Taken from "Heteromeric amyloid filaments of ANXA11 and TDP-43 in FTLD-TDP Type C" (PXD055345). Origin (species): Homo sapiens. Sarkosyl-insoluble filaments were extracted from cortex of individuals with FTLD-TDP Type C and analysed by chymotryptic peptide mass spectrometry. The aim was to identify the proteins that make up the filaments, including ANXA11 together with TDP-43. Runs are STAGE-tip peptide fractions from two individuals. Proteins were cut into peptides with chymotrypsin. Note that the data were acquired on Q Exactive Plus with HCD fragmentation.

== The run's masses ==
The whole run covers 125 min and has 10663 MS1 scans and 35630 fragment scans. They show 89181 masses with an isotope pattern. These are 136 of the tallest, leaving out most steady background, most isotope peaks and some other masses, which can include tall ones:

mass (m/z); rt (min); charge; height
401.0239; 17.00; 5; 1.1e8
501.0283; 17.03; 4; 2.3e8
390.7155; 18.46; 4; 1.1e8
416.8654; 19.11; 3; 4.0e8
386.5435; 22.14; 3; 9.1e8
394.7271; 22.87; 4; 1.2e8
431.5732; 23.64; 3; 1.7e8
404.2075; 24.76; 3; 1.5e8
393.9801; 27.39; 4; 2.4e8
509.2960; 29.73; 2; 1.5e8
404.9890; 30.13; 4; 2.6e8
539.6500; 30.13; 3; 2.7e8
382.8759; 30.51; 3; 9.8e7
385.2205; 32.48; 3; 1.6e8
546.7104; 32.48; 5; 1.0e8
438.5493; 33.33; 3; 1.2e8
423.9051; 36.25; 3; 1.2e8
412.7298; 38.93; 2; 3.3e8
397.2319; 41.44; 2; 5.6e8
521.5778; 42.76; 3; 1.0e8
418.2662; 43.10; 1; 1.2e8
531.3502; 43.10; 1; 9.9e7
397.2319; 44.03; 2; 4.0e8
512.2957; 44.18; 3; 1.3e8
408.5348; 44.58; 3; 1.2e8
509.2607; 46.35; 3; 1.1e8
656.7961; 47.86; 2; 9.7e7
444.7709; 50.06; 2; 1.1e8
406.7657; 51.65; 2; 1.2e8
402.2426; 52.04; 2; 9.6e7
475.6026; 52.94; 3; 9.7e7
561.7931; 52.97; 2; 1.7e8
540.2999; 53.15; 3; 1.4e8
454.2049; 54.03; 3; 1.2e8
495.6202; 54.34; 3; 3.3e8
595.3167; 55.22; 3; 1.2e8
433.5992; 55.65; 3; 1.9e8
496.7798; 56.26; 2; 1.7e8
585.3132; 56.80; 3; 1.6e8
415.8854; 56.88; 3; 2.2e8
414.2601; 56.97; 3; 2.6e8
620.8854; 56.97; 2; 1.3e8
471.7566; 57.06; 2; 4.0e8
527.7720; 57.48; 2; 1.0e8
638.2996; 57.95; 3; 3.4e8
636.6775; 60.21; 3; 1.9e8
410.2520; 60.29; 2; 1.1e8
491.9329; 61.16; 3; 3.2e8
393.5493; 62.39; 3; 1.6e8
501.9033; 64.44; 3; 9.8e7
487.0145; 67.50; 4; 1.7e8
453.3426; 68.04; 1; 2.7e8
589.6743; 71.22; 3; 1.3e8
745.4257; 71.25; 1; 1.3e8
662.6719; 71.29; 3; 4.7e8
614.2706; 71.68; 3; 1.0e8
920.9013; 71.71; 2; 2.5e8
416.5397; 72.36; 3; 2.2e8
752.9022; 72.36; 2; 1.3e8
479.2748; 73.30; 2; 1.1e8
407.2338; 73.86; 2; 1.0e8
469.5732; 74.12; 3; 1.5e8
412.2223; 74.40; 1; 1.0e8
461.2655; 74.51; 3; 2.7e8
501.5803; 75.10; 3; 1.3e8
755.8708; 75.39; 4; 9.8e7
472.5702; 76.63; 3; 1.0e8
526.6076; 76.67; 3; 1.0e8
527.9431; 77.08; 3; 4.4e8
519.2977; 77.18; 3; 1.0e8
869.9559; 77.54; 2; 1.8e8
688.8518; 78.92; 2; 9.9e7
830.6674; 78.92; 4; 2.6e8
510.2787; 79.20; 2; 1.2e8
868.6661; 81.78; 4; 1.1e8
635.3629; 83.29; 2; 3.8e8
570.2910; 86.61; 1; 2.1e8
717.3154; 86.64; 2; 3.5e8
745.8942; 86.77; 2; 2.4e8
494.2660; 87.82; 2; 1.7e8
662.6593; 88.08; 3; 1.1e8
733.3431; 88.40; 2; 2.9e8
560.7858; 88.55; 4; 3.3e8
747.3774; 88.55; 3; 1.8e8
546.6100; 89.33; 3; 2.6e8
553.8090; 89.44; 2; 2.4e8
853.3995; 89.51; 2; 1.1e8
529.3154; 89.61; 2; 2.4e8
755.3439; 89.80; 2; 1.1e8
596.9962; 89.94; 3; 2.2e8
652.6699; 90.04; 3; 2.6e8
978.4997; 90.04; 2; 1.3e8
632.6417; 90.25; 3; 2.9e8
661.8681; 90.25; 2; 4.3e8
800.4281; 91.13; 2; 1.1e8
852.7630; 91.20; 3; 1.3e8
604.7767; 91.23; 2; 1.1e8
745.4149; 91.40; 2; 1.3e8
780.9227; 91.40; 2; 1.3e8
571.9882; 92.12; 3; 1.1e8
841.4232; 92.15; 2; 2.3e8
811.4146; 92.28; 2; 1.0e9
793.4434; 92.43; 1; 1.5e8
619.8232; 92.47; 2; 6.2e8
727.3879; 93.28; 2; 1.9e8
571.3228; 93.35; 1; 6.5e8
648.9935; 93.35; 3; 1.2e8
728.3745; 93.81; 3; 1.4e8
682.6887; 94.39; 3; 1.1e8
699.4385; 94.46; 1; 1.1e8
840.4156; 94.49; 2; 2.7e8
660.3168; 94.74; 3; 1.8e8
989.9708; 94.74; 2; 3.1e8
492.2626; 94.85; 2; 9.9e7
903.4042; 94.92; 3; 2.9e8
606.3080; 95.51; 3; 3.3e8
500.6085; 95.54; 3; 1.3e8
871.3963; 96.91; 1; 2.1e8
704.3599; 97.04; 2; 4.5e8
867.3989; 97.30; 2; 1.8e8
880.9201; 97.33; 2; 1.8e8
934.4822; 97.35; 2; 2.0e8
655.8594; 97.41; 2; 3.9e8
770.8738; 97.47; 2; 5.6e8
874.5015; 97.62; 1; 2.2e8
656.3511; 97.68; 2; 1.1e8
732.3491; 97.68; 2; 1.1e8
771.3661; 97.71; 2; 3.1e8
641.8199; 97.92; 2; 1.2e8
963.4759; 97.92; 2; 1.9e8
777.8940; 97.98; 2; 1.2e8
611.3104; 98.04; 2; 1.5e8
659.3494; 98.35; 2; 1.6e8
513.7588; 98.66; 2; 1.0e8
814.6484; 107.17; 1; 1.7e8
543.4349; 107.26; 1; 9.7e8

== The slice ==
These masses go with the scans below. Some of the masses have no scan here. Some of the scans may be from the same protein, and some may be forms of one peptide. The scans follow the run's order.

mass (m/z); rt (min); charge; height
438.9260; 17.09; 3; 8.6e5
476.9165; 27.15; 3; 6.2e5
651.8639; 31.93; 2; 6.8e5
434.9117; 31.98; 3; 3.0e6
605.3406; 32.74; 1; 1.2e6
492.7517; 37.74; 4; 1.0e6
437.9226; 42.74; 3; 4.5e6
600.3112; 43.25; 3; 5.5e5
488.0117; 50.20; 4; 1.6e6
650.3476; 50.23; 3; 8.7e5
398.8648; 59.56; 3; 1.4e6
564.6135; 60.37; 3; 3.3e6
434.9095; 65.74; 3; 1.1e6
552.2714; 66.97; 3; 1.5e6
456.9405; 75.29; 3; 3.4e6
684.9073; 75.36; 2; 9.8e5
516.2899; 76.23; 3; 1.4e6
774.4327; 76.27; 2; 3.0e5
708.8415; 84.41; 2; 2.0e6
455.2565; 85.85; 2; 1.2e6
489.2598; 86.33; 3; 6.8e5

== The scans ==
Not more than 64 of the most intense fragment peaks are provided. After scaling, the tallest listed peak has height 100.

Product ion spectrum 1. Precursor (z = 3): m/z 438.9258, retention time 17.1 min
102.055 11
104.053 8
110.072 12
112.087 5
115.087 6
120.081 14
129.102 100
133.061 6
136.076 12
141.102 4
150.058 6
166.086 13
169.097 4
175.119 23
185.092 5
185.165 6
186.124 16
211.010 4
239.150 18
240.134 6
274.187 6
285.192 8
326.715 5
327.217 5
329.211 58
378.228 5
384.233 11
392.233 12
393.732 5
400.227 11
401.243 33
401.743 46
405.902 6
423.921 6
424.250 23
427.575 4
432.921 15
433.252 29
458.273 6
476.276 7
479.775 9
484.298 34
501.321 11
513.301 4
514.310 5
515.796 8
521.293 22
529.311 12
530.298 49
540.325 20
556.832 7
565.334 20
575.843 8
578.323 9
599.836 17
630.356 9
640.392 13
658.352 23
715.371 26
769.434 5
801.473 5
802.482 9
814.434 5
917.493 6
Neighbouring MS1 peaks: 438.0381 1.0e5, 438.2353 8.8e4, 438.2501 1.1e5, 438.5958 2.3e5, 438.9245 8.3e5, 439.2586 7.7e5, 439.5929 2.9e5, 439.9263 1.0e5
Top candidate: VRTTAEGVARVR - 99%
Peak assignments: 329.211 [y6^2], 530.298 [y10^2], 484.298 [y4-NH3], 433.252 [prec-NH3^3], 715.371 [b7], 658.352 [b6], 175.119 [y1], 521.293 [b10^2], 239.150 [b2-NH3], 599.836 [y11-NH3^2], 432.921 [prec-H2O^3], 640.392 [y6-NH3], 529.311 [b5], 102.055 [imm. E], 501.321 [y4], 384.233 [int. GVAR], 630.356 [a6], 479.775 [y9^2], 274.187 [y2], 405.902 [y11^3], 458.273 [b4], 112.087 [imm. R-NH3], 769.434 [y7-NH3], 393.732 [y7^2], 814.434 [b8]

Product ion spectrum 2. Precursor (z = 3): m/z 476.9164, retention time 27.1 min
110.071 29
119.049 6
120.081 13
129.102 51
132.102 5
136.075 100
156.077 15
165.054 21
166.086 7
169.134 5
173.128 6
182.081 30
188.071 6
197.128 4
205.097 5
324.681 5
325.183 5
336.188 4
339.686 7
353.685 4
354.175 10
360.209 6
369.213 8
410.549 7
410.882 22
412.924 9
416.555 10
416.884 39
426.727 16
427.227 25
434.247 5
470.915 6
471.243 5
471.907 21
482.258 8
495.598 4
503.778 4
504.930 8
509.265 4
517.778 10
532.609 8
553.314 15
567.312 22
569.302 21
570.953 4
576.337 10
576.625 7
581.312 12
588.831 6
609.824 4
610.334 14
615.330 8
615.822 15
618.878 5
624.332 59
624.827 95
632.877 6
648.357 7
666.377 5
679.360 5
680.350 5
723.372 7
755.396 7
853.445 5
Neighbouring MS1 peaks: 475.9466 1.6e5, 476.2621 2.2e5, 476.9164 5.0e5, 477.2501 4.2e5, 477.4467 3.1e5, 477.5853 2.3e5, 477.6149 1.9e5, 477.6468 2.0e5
Top candidate: SPRLDHTRAVNY - 99%
Peak assignments: 136.075 [imm. Y], 624.332 [b11^2], 182.081 [y1], 110.071 [imm. H], 567.312 [b10^2], 569.302 [b5], 615.822 [b11-NH3^2], 517.778 [b9^2], 482.258 [b8^2], 615.330 [b11-H2O^2], 723.372 [y6], 470.915 [prec-H2O^3], 471.243 [prec-NH3^3], 353.685 [b6^2], 509.265 [b9-NH3^2]

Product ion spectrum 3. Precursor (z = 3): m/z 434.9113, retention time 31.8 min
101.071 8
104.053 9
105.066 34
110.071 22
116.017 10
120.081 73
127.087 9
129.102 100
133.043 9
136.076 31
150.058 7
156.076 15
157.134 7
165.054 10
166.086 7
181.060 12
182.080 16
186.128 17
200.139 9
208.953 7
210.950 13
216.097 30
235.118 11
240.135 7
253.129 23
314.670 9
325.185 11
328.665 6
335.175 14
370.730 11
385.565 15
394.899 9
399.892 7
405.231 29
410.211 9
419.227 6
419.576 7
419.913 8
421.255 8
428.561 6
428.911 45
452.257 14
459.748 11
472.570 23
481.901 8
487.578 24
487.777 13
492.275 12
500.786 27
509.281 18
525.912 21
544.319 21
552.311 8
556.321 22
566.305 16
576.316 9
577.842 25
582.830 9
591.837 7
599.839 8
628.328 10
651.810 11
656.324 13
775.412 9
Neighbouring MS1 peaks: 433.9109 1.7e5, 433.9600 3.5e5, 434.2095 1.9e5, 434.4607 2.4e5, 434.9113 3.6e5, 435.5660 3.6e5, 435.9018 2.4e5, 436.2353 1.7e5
Top candidate: SQLAKAQLQKGM - 99%
Peak assignments: 428.911 [prec-H2O^3], 216.097 [b2], 544.319 [y10^2], 335.175 [y3], 452.257 [y8^2], 487.777 [y9^2], 104.053 [imm. M], 775.412 [y7], 576.316 [y5], 101.071 [imm. Q], 599.839 [y11-NH3^2], 150.058 [y1]

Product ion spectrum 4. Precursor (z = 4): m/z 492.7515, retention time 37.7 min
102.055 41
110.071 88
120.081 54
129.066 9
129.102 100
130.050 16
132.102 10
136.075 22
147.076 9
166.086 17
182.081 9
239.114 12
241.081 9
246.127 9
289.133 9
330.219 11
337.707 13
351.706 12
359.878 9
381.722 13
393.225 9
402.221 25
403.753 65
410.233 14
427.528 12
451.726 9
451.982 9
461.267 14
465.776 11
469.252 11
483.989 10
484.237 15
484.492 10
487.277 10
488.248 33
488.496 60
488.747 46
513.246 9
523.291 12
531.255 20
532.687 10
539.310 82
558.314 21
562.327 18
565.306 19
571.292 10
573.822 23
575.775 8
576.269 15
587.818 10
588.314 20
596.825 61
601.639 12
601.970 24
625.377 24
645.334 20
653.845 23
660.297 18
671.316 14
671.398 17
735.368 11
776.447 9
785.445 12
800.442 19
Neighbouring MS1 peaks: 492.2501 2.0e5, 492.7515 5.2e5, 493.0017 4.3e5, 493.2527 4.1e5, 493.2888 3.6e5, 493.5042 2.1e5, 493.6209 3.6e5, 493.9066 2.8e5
Top candidate: QQNKKGDMTHELVRHF - 99%
Peak assignments: 110.071 [imm. H], 488.496 [prec-NH3^4], 120.081 [imm. F], 488.747 [prec-NH3^4+i], 102.055 [imm. E], 488.248 [prec-H2O^4], 601.970 [b15^3+i], 558.314 [y4], 800.442 [y6], 671.398 [y5], 166.086 [y1], 576.269 [b10-NH3^2], 671.316 [y11^2], 601.639 [b15^3], 239.114 [b2-H2O], 735.368 [y12^2], 469.252 [y7^2], 571.292 [y14^3], 575.775 [b10-H2O^2]

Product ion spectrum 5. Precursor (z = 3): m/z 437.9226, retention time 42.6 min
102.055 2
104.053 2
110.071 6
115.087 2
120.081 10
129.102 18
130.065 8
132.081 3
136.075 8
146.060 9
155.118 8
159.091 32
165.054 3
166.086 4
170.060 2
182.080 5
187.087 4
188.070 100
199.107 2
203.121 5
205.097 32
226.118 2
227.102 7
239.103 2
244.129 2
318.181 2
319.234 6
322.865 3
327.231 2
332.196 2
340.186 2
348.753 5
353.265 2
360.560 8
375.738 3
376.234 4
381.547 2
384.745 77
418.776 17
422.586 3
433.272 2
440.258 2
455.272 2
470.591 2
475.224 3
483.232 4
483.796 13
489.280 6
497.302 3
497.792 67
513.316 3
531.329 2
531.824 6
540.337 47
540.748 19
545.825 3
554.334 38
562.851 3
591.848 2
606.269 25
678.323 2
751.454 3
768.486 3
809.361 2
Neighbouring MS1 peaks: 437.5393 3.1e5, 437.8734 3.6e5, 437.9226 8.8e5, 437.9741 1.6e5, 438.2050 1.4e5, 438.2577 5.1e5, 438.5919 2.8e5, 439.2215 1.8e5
Top candidate: LVRRKDPELW - 99%
Peak assignments: 384.745 [b6^2], 497.792 [b8^2], 554.334 [b9^2], 159.091 [imm. W], 205.097 [y1], 227.102 [int. PE], 489.280 [b8-NH3^2], 376.234 [b6-NH3^2], 187.087 [y1-H2O], 768.486 [b6], 375.738 [b6-H2O^2], 545.825 [b9-NH3^2], 751.454 [b6-NH3], 433.272 [b7^2], 244.129 [int. KD], 102.055 [imm. E], 318.181 [y2], 340.186 [int. PEL], 327.231 [b5^2], 199.107 [int. PE-CO]

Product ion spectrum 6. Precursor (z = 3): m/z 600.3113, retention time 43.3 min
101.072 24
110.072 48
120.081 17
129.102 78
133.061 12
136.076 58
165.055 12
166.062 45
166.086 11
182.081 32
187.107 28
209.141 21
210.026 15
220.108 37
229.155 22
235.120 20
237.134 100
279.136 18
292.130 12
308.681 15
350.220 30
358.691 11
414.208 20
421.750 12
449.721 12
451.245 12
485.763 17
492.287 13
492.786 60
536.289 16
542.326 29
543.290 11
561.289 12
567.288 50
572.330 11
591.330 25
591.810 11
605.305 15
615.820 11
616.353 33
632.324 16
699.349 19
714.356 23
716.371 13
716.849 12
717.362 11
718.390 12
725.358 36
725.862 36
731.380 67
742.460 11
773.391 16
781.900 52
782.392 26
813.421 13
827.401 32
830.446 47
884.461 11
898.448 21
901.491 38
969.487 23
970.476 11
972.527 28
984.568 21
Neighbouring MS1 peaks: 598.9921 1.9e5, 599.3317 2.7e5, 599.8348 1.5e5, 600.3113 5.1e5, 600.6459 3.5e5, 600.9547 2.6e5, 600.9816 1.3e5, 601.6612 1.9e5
Top candidate: VHLGEYQAAVDGARKAN - 99%
Peak assignments: 237.134 [b2], 731.380 [y7], 136.076 [imm. Y], 781.900 [y15^2], 567.288 [y16^3], 110.072 [imm. H], 830.446 [y8], 901.491 [y9], 725.862 [b14-NH3^2], 725.358 [y14^2], 616.353 [y6], 827.401 [b7], 350.220 [b3], 972.527 [y10], 101.072 [imm. Q], 714.356 [y7-NH3], 969.487 [b9], 209.141 [a2], 898.448 [b8], 414.208 [b7^2], 699.349 [b6], 632.324 [y12^2], 773.391 [y15-NH3^2], 536.289 [b5], 308.681 [y6^2], 813.421 [y8-NH3], 292.130 [int. YQ], 451.245 [y9^2], 716.849 [y14-NH3^2], 449.721 [b8^2], 133.061 [y1], 884.461 [y9-NH3]

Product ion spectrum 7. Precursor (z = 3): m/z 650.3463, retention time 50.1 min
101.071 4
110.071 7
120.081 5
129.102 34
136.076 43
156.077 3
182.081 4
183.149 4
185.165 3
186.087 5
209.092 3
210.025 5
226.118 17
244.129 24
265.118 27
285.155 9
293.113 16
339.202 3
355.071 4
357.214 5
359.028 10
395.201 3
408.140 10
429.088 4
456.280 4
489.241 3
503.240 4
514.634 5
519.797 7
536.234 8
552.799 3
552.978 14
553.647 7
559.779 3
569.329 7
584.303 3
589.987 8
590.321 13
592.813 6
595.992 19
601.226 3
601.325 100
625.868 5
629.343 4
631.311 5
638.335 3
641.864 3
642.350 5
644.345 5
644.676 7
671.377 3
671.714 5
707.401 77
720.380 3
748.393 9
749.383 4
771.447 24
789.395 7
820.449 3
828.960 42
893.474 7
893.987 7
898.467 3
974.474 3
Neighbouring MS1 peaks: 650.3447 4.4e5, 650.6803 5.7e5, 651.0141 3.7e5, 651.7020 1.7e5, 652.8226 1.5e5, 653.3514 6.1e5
Top candidate: YEDKIVPIGQPSQRRY - 90%
Peak assignments: 601.325 [y10^2], 707.401 [y12^2], 136.076 [imm. Y], 828.960 [y14^2], 265.118 [a2], 771.447 [y13^2], 244.129 [int. DK], 595.992 [y15^3], 226.118 [int. QP], 293.113 [b2], 552.978 [y14^3], 408.140 [b3], 748.393 [b6], 536.234 [b4], 893.474 [y15^2], 644.676 [prec-NH3^3], 789.395 [y6-NH3], 592.813 [y10-NH3^2], 644.345 [prec-H2O^3], 357.214 [int. DKI], 642.350 [y11-NH3^2], 631.311 [b5-H2O], 514.634 [y13^3], 186.087 [int. GQ], 456.280 [int. DKIV], 101.071 [imm. Q], 182.081 [y1], 974.474 [y8-NH3], 820.449 [y14-NH3^2], 552.799 [y9^2], 395.201 [y6-NH3^2]

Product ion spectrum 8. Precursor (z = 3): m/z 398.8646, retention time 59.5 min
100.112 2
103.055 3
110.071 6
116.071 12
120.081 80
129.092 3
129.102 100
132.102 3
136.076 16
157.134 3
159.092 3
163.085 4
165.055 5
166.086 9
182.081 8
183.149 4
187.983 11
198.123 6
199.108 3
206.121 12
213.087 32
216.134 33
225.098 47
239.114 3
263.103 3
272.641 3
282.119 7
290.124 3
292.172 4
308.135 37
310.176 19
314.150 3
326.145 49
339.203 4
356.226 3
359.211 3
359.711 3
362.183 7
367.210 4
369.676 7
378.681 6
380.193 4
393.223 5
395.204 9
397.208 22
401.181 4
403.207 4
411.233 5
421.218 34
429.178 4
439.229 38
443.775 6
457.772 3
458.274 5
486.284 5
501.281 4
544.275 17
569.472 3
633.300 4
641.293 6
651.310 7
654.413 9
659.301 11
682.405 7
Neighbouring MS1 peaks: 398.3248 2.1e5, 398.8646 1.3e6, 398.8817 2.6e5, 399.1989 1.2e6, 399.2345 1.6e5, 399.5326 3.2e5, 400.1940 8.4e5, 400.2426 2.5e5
Top candidate: SHTLPDFSKY - 99%
Peak assignments: 120.081 [imm. F], 326.145 [b3], 225.098 [b2], 439.229 [b4], 308.135 [b3-H2O], 421.218 [b4-H2O], 216.134 [int. SK], 213.087 [int. PD], 397.208 [y3], 310.176 [y2], 544.275 [y4], 136.076 [imm. Y], 659.301 [y5], 182.081 [y1], 369.676 [y6-H2O^2], 651.310 [b6], 110.071 [imm. H], 198.123 [int. SK-H2O], 378.681 [y6^2], 641.293 [y5-H2O], 411.233 [a4], 633.300 [b6-H2O], 272.641 [y4^2], 199.108 [y3^2], 239.114 [int. HT], 263.103 [int. DF]

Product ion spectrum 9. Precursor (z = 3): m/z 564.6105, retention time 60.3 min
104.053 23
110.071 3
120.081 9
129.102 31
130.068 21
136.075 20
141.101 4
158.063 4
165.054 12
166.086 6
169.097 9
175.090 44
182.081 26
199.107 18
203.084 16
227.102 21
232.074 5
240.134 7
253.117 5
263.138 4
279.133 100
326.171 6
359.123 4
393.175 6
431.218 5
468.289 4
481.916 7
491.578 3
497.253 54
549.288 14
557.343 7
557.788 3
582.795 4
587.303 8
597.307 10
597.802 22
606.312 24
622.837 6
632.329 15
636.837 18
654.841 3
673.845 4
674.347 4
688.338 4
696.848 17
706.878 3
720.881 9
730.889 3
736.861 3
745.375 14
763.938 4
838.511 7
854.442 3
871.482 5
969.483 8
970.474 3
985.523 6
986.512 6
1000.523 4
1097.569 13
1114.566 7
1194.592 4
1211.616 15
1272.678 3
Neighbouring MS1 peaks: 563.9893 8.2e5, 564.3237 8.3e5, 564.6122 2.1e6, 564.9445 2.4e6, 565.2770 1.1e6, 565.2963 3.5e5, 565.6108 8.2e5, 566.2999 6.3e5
Top candidate: MAPEVIRMQDKNPY - 98%
Peak assignments: 279.133 [y2], 497.253 [y12^3], 175.090 [a2], 182.081 [y1], 104.053 [imm. M], 136.075 [imm. Y], 696.848 [y11^2], 203.084 [b2], 632.329 [y10^2], 745.375 [y12^2], 393.175 [y3], 326.171 [int. PEV], 582.795 [y9^2], 688.338 [y11-NH3^2], 736.861 [y12-NH3^2]

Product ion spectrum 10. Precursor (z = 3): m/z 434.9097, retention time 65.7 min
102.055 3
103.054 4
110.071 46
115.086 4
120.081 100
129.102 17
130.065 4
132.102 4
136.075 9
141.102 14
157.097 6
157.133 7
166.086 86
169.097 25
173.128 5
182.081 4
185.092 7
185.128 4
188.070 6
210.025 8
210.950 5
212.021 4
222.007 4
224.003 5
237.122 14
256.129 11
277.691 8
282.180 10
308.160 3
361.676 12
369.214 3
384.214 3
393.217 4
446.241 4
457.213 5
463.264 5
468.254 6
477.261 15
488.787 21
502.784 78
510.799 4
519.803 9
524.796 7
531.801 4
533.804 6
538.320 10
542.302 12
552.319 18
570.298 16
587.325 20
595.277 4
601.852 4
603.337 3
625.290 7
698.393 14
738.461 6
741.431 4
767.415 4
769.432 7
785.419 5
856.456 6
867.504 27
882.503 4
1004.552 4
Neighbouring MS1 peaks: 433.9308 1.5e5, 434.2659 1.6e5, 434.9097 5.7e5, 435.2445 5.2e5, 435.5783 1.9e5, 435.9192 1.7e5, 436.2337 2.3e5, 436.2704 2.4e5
Top candidate: RDANIKSPALAF - 99%
Peak assignments: 120.081 [imm. F], 166.086 [y1], 570.298 [b5], 477.261 [b9^2], 698.393 [b6], 237.122 [y2], 542.302 [a5], 256.129 [int. SPA], 282.180 [int. PAL], 524.796 [b10-H2O^2], 468.254 [b9-H2O^2], 533.804 [b10^2], 457.213 [b4], 785.419 [b7], 393.217 [b7^2], 767.415 [b7-H2O], 369.214 [int. SPAL], 384.214 [b7-H2O^2]

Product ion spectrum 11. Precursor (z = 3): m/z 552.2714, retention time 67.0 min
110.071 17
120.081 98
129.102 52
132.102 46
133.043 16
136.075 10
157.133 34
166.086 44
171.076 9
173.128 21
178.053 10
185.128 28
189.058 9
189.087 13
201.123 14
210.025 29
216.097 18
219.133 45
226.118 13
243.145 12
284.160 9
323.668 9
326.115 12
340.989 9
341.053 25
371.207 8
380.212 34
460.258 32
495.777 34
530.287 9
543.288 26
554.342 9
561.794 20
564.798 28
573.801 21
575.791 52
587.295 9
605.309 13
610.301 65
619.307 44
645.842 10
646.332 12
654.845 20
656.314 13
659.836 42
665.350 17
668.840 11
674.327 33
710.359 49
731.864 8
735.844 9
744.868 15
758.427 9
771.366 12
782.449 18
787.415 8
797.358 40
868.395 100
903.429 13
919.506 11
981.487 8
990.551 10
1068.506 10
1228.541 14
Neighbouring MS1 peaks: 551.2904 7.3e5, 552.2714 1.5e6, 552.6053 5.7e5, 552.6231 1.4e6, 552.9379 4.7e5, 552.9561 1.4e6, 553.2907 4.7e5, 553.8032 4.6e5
Top candidate: LANKC[Carbamidomethyl]SIASRIDC[Carbamidomethyl]F - 99%
Peak assignments: 868.395 [y7], 120.081 [imm. F], 166.086 [y1], 797.358 [y6], 157.133 [a2], 674.327 [b6], 185.128 [b2], 665.350 [b12^2], 133.043 [imm. C(cam)], 1228.541 [y10], 656.314 [b6-H2O], 646.332 [a6], 771.366 [y13^2], 326.115 [y2], 1068.506 [y9], 735.844 [y12^2], 587.295 [b5], 787.415 [b7], 981.487 [y8]
Probable co-eluting peptide: RGLQVVEHAC[Carbamidomethyl]SVTSL, charge 3, m/z 552.62; its peaks: 132.102 [y1], 219.133 [y2], 554.342 [b5], 782.449 [b7], 919.506 [b8], 990.551 [b9]

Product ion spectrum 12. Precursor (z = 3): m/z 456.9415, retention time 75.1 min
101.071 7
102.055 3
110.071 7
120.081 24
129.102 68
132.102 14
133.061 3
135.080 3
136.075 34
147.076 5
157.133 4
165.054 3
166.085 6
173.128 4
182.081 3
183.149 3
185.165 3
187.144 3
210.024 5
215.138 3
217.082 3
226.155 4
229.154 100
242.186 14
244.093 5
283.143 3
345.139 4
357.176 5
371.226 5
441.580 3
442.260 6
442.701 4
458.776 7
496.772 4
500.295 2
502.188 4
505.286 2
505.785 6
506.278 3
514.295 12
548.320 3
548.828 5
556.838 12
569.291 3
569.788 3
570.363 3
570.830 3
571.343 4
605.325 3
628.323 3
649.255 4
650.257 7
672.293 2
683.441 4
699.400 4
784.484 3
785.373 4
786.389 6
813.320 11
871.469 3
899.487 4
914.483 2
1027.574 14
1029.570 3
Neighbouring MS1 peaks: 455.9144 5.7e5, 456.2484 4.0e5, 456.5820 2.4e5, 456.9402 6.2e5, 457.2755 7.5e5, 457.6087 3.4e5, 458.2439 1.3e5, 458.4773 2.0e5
Top candidate: LKEAKLTDQLPL - 99%
Peak assignments: 229.154 [y2], 242.186 [b2], 132.102 [y1], 1027.574 [b9], 514.295 [b9^2], 101.071 [imm. Q], 505.785 [b9-NH3^2], 442.260 [b4], 371.226 [b3], 357.176 [int. DQL], 345.139 [int. TDQ], 683.441 [b6], 570.830 [b10^2], 570.363 [b5], 102.055 [imm. E], 784.484 [b7], 505.286 [b9-H2O^2]

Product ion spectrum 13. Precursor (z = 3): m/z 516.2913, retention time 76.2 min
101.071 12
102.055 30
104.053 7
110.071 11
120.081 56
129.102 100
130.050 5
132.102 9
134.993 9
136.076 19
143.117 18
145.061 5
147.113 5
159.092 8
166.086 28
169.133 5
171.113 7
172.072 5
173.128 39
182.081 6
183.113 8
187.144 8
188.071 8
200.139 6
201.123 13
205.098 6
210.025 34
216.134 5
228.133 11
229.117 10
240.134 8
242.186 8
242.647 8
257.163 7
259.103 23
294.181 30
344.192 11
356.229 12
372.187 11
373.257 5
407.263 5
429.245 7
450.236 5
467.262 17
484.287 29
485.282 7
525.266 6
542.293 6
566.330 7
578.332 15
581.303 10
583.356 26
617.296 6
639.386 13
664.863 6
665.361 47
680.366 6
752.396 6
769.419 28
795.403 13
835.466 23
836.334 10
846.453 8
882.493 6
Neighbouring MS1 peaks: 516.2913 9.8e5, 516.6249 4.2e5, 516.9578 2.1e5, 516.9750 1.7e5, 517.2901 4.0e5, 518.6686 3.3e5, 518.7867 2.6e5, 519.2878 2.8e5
Top candidate: KQVQVEGLSGNIKF - 99%
Peak assignments: 120.081 [b2-H2O^2], 665.361 [y6], 102.055 [imm. E], 294.181 [y2], 484.287 [b4], 769.419 [b7], 166.086 [y1], 583.356 [b5], 835.466 [y8], 259.103 [int. SGN], 467.262 [b4-NH3], 578.332 [y5], 356.229 [b3], 101.071 [imm. Q], 372.187 [int. LSGN], 240.134 [b2-NH3], 242.647 [b4^2], 257.163 [b2], 566.330 [b5-NH3], 752.396 [b7-NH3], 407.263 [y3]

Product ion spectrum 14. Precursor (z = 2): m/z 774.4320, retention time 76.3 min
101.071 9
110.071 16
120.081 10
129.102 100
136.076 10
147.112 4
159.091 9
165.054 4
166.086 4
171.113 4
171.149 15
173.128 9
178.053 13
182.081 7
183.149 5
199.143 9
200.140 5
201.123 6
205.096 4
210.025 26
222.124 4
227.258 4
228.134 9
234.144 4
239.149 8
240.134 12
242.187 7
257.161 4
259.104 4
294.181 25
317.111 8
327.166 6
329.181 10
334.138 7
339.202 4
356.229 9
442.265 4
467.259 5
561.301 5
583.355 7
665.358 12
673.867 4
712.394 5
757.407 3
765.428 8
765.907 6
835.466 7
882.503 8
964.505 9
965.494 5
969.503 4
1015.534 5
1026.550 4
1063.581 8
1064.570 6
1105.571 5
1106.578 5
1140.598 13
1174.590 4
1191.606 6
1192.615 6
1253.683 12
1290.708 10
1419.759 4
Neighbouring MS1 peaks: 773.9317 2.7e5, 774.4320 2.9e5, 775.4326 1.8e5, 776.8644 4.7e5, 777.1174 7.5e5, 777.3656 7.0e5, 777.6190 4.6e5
Top candidate: KQVQVEGLSGNIKF with an M+1 precursor - 99%
Peak assignments: 294.181 [y2], 1140.598 [b11], 1253.683 [b12], 665.358 [y6], 240.134 [b2-NH3], 1290.708 [y12], 120.081 [imm. F], 964.505 [y9], 356.229 [b3], 101.071 [imm. Q], 239.149 [b2-H2O], 882.503 [b8], 1063.581 [y10], 583.355 [b5], 835.466 [y8], 712.394 [b6], 561.301 [y5-NH3], 467.259 [b4-NH3], 257.161 [b2], 339.202 [b3-NH3], 166.086 [y1], 259.104 [int. SGN], 1026.550 [b10]

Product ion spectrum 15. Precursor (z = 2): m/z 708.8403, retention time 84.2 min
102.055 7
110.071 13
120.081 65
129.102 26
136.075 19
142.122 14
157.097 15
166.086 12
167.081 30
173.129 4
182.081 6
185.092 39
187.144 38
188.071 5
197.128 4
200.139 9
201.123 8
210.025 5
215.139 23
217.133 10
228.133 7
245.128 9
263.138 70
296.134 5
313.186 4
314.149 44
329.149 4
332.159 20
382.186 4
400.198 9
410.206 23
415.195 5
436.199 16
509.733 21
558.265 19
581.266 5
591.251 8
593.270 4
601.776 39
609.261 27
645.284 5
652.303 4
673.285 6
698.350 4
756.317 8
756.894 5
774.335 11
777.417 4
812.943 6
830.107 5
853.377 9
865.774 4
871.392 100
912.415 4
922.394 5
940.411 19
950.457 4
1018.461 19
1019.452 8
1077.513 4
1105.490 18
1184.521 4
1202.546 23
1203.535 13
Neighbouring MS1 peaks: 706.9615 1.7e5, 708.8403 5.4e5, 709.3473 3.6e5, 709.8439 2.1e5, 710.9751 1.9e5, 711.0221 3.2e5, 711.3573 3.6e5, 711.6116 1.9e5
Top candidate: ITPSFPTDGTHPF - 99%
Peak assignments: 871.392 [y8], 263.138 [y2], 120.081 [imm. F], 314.149 [int. PSF-H2O], 601.776 [y11^2], 185.092 [int. PS], 187.144 [a2], 167.081 [int. PS-H2O], 609.261 [int. PTDGTH], 1202.546 [y11], 215.139 [b2], 509.733 [y9^2], 332.159 [int. PSF], 1018.461 [y9], 558.265 [y5], 1105.490 [y10], 436.199 [y8^2], 157.097 [int. PS-CO], 110.071 [imm. H], 166.086 [y1], 774.335 [y7], 245.128 [y2-H2O], 400.198 [y3], 853.377 [y8-H2O], 296.134 [int. GTH], 645.284 [int. PSFPTD], 197.128 [b2-H2O], 652.303 [y12^2], 382.186 [y3-H2O]

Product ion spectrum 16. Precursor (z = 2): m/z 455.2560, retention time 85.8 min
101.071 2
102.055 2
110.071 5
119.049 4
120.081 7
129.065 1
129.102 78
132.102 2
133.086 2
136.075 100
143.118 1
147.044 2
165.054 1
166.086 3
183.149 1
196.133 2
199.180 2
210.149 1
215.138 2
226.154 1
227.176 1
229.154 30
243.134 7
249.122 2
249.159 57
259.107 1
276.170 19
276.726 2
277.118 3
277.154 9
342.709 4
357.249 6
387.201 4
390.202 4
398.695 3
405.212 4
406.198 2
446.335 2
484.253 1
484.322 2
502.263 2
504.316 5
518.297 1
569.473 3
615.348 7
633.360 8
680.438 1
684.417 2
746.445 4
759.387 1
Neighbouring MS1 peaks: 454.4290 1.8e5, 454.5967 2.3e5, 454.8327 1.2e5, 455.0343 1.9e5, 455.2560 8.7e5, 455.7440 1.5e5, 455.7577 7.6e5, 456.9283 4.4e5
Top candidate: YLEFKPL - 99%
Peak assignments: 136.075 [imm. Y], 249.159 [a2], 229.154 [y2], 276.170 [int. FK], 277.154 [b2], 633.360 [y5], 615.348 [y5-H2O], 120.081 [imm. F], 243.134 [int. LE], 357.249 [y3], 504.316 [y4], 746.445 [y6], 405.212 [int. EFK], 387.201 [int. EFK-H2O], 390.202 [int. LEF], 277.118 [int. EF], 249.122 [int. EF-CO], 132.102 [y1], 215.138 [int. LE-CO], 502.263 [int. EFKP], 406.198 [b3], 102.055 [imm. E], 226.154 [int. KP], 518.297 [int. LEFK], 259.107 [int. EF-H2O]

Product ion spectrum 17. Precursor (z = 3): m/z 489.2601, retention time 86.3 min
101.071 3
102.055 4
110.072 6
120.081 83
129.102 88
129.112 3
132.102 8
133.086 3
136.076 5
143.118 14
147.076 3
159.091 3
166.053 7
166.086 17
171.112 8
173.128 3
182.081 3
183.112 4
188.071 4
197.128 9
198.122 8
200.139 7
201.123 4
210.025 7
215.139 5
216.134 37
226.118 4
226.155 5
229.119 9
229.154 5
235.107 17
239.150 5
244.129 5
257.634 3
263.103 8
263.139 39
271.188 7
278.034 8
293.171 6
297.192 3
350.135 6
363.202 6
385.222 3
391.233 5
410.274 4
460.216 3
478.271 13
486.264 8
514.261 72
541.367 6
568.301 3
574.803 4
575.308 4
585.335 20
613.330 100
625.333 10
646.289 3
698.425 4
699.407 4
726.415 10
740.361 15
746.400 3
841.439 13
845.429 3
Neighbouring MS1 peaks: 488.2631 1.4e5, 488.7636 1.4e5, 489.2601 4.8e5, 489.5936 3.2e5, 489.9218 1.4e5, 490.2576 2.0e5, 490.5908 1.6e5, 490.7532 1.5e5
Top candidate: VREEVIDFSKPF - 99%
Peak assignments: 613.330 [b5], 120.081 [b2-NH3^2], 514.261 [b4], 263.139 [y2], 216.134 [int. SK], 585.335 [a5], 166.086 [y1], 235.107 [int. FS], 740.361 [y6], 478.271 [y4], 841.439 [b7], 726.415 [b6], 625.333 [y5], 229.119 [int. EV], 263.103 [int. DF], 486.264 [a4], 198.122 [int. SK-H2O], 350.135 [int. DFS], 363.202 [int. FSK], 391.233 [y3], 226.155 [int. KP], 239.150 [b2-NH3], 201.123 [int. EV-CO], 102.055 [imm. E], 385.222 [b3], 257.634 [b4^2], 129.112 [imm. R]

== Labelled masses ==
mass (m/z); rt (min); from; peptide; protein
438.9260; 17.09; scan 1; VRTTAEGVARVR; GRIA2
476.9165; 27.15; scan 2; SPRLDHTRAVNY; CLTC
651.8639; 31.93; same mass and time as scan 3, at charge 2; SQLAKAQLQKGM; CLTC
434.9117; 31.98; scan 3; SQLAKAQLQKGM; CLTC
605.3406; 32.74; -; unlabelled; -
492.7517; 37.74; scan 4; QQNKKGDMTHELVRHF; TNS1
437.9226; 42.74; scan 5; LVRRKDPELW; CLTC
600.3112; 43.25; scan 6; VHLGEYQAAVDGARKAN; CLTC
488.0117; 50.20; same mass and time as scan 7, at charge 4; YEDKIVPIGQPSQRRY; TNS1
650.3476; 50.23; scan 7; YEDKIVPIGQPSQRRY; TNS1
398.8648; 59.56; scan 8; SHTLPDFSKY; TNS1
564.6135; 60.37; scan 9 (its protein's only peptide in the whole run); MAPEVIRMQDKNPY; BRAF (rests on one peptide)
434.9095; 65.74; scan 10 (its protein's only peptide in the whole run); RDANIKSPALAF; QKI (rests on one peptide)
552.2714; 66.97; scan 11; LANKC[Carbamidomethyl]SIASRIDC[Carbamidomethyl]F; NOP56
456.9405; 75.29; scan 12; LKEAKLTDQLPL; CLTC (or a close relative)
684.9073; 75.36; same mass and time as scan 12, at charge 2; LKEAKLTDQLPL; CLTC (or a close relative)
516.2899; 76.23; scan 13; KQVQVEGLSGNIKF; GRIA2
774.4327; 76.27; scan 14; KQVQVEGLSGNIKF with an M+1 precursor; GRIA2
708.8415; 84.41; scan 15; ITPSFPTDGTHPF; GRIA2
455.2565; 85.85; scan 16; YLEFKPL; CLTC
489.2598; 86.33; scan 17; VREEVIDFSKPF; GRIA2 (or a close relative)

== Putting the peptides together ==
- Scans 1, 13, 14, 15 and 17: 4 peptides of Glutamate receptor 2 (GRIA2, P42262). These scans cover residues 112-124, 349-362, 505-516 and 704-715 of its 883 residues. 1 of the peptides could also come from a close relative.
- Scans 2, 3, 5, 6, 12 and 16: 6 peptides of Clathrin heavy chain 1 (CLTC, Q00610). These scans cover residues 763-774, 947-956, 1109-1120, 1232-1248, 1411-1417 and 1427-1438 of its 1675 residues. 1 of the peptides could also come from a close relative.
- Scans 4, 7 and 8: 3 peptides of Tensin-1 (TNS1, Q9HBL0). These scans cover residues 275-290, 1535-1544 and 1616-1631 of its 1839 residues.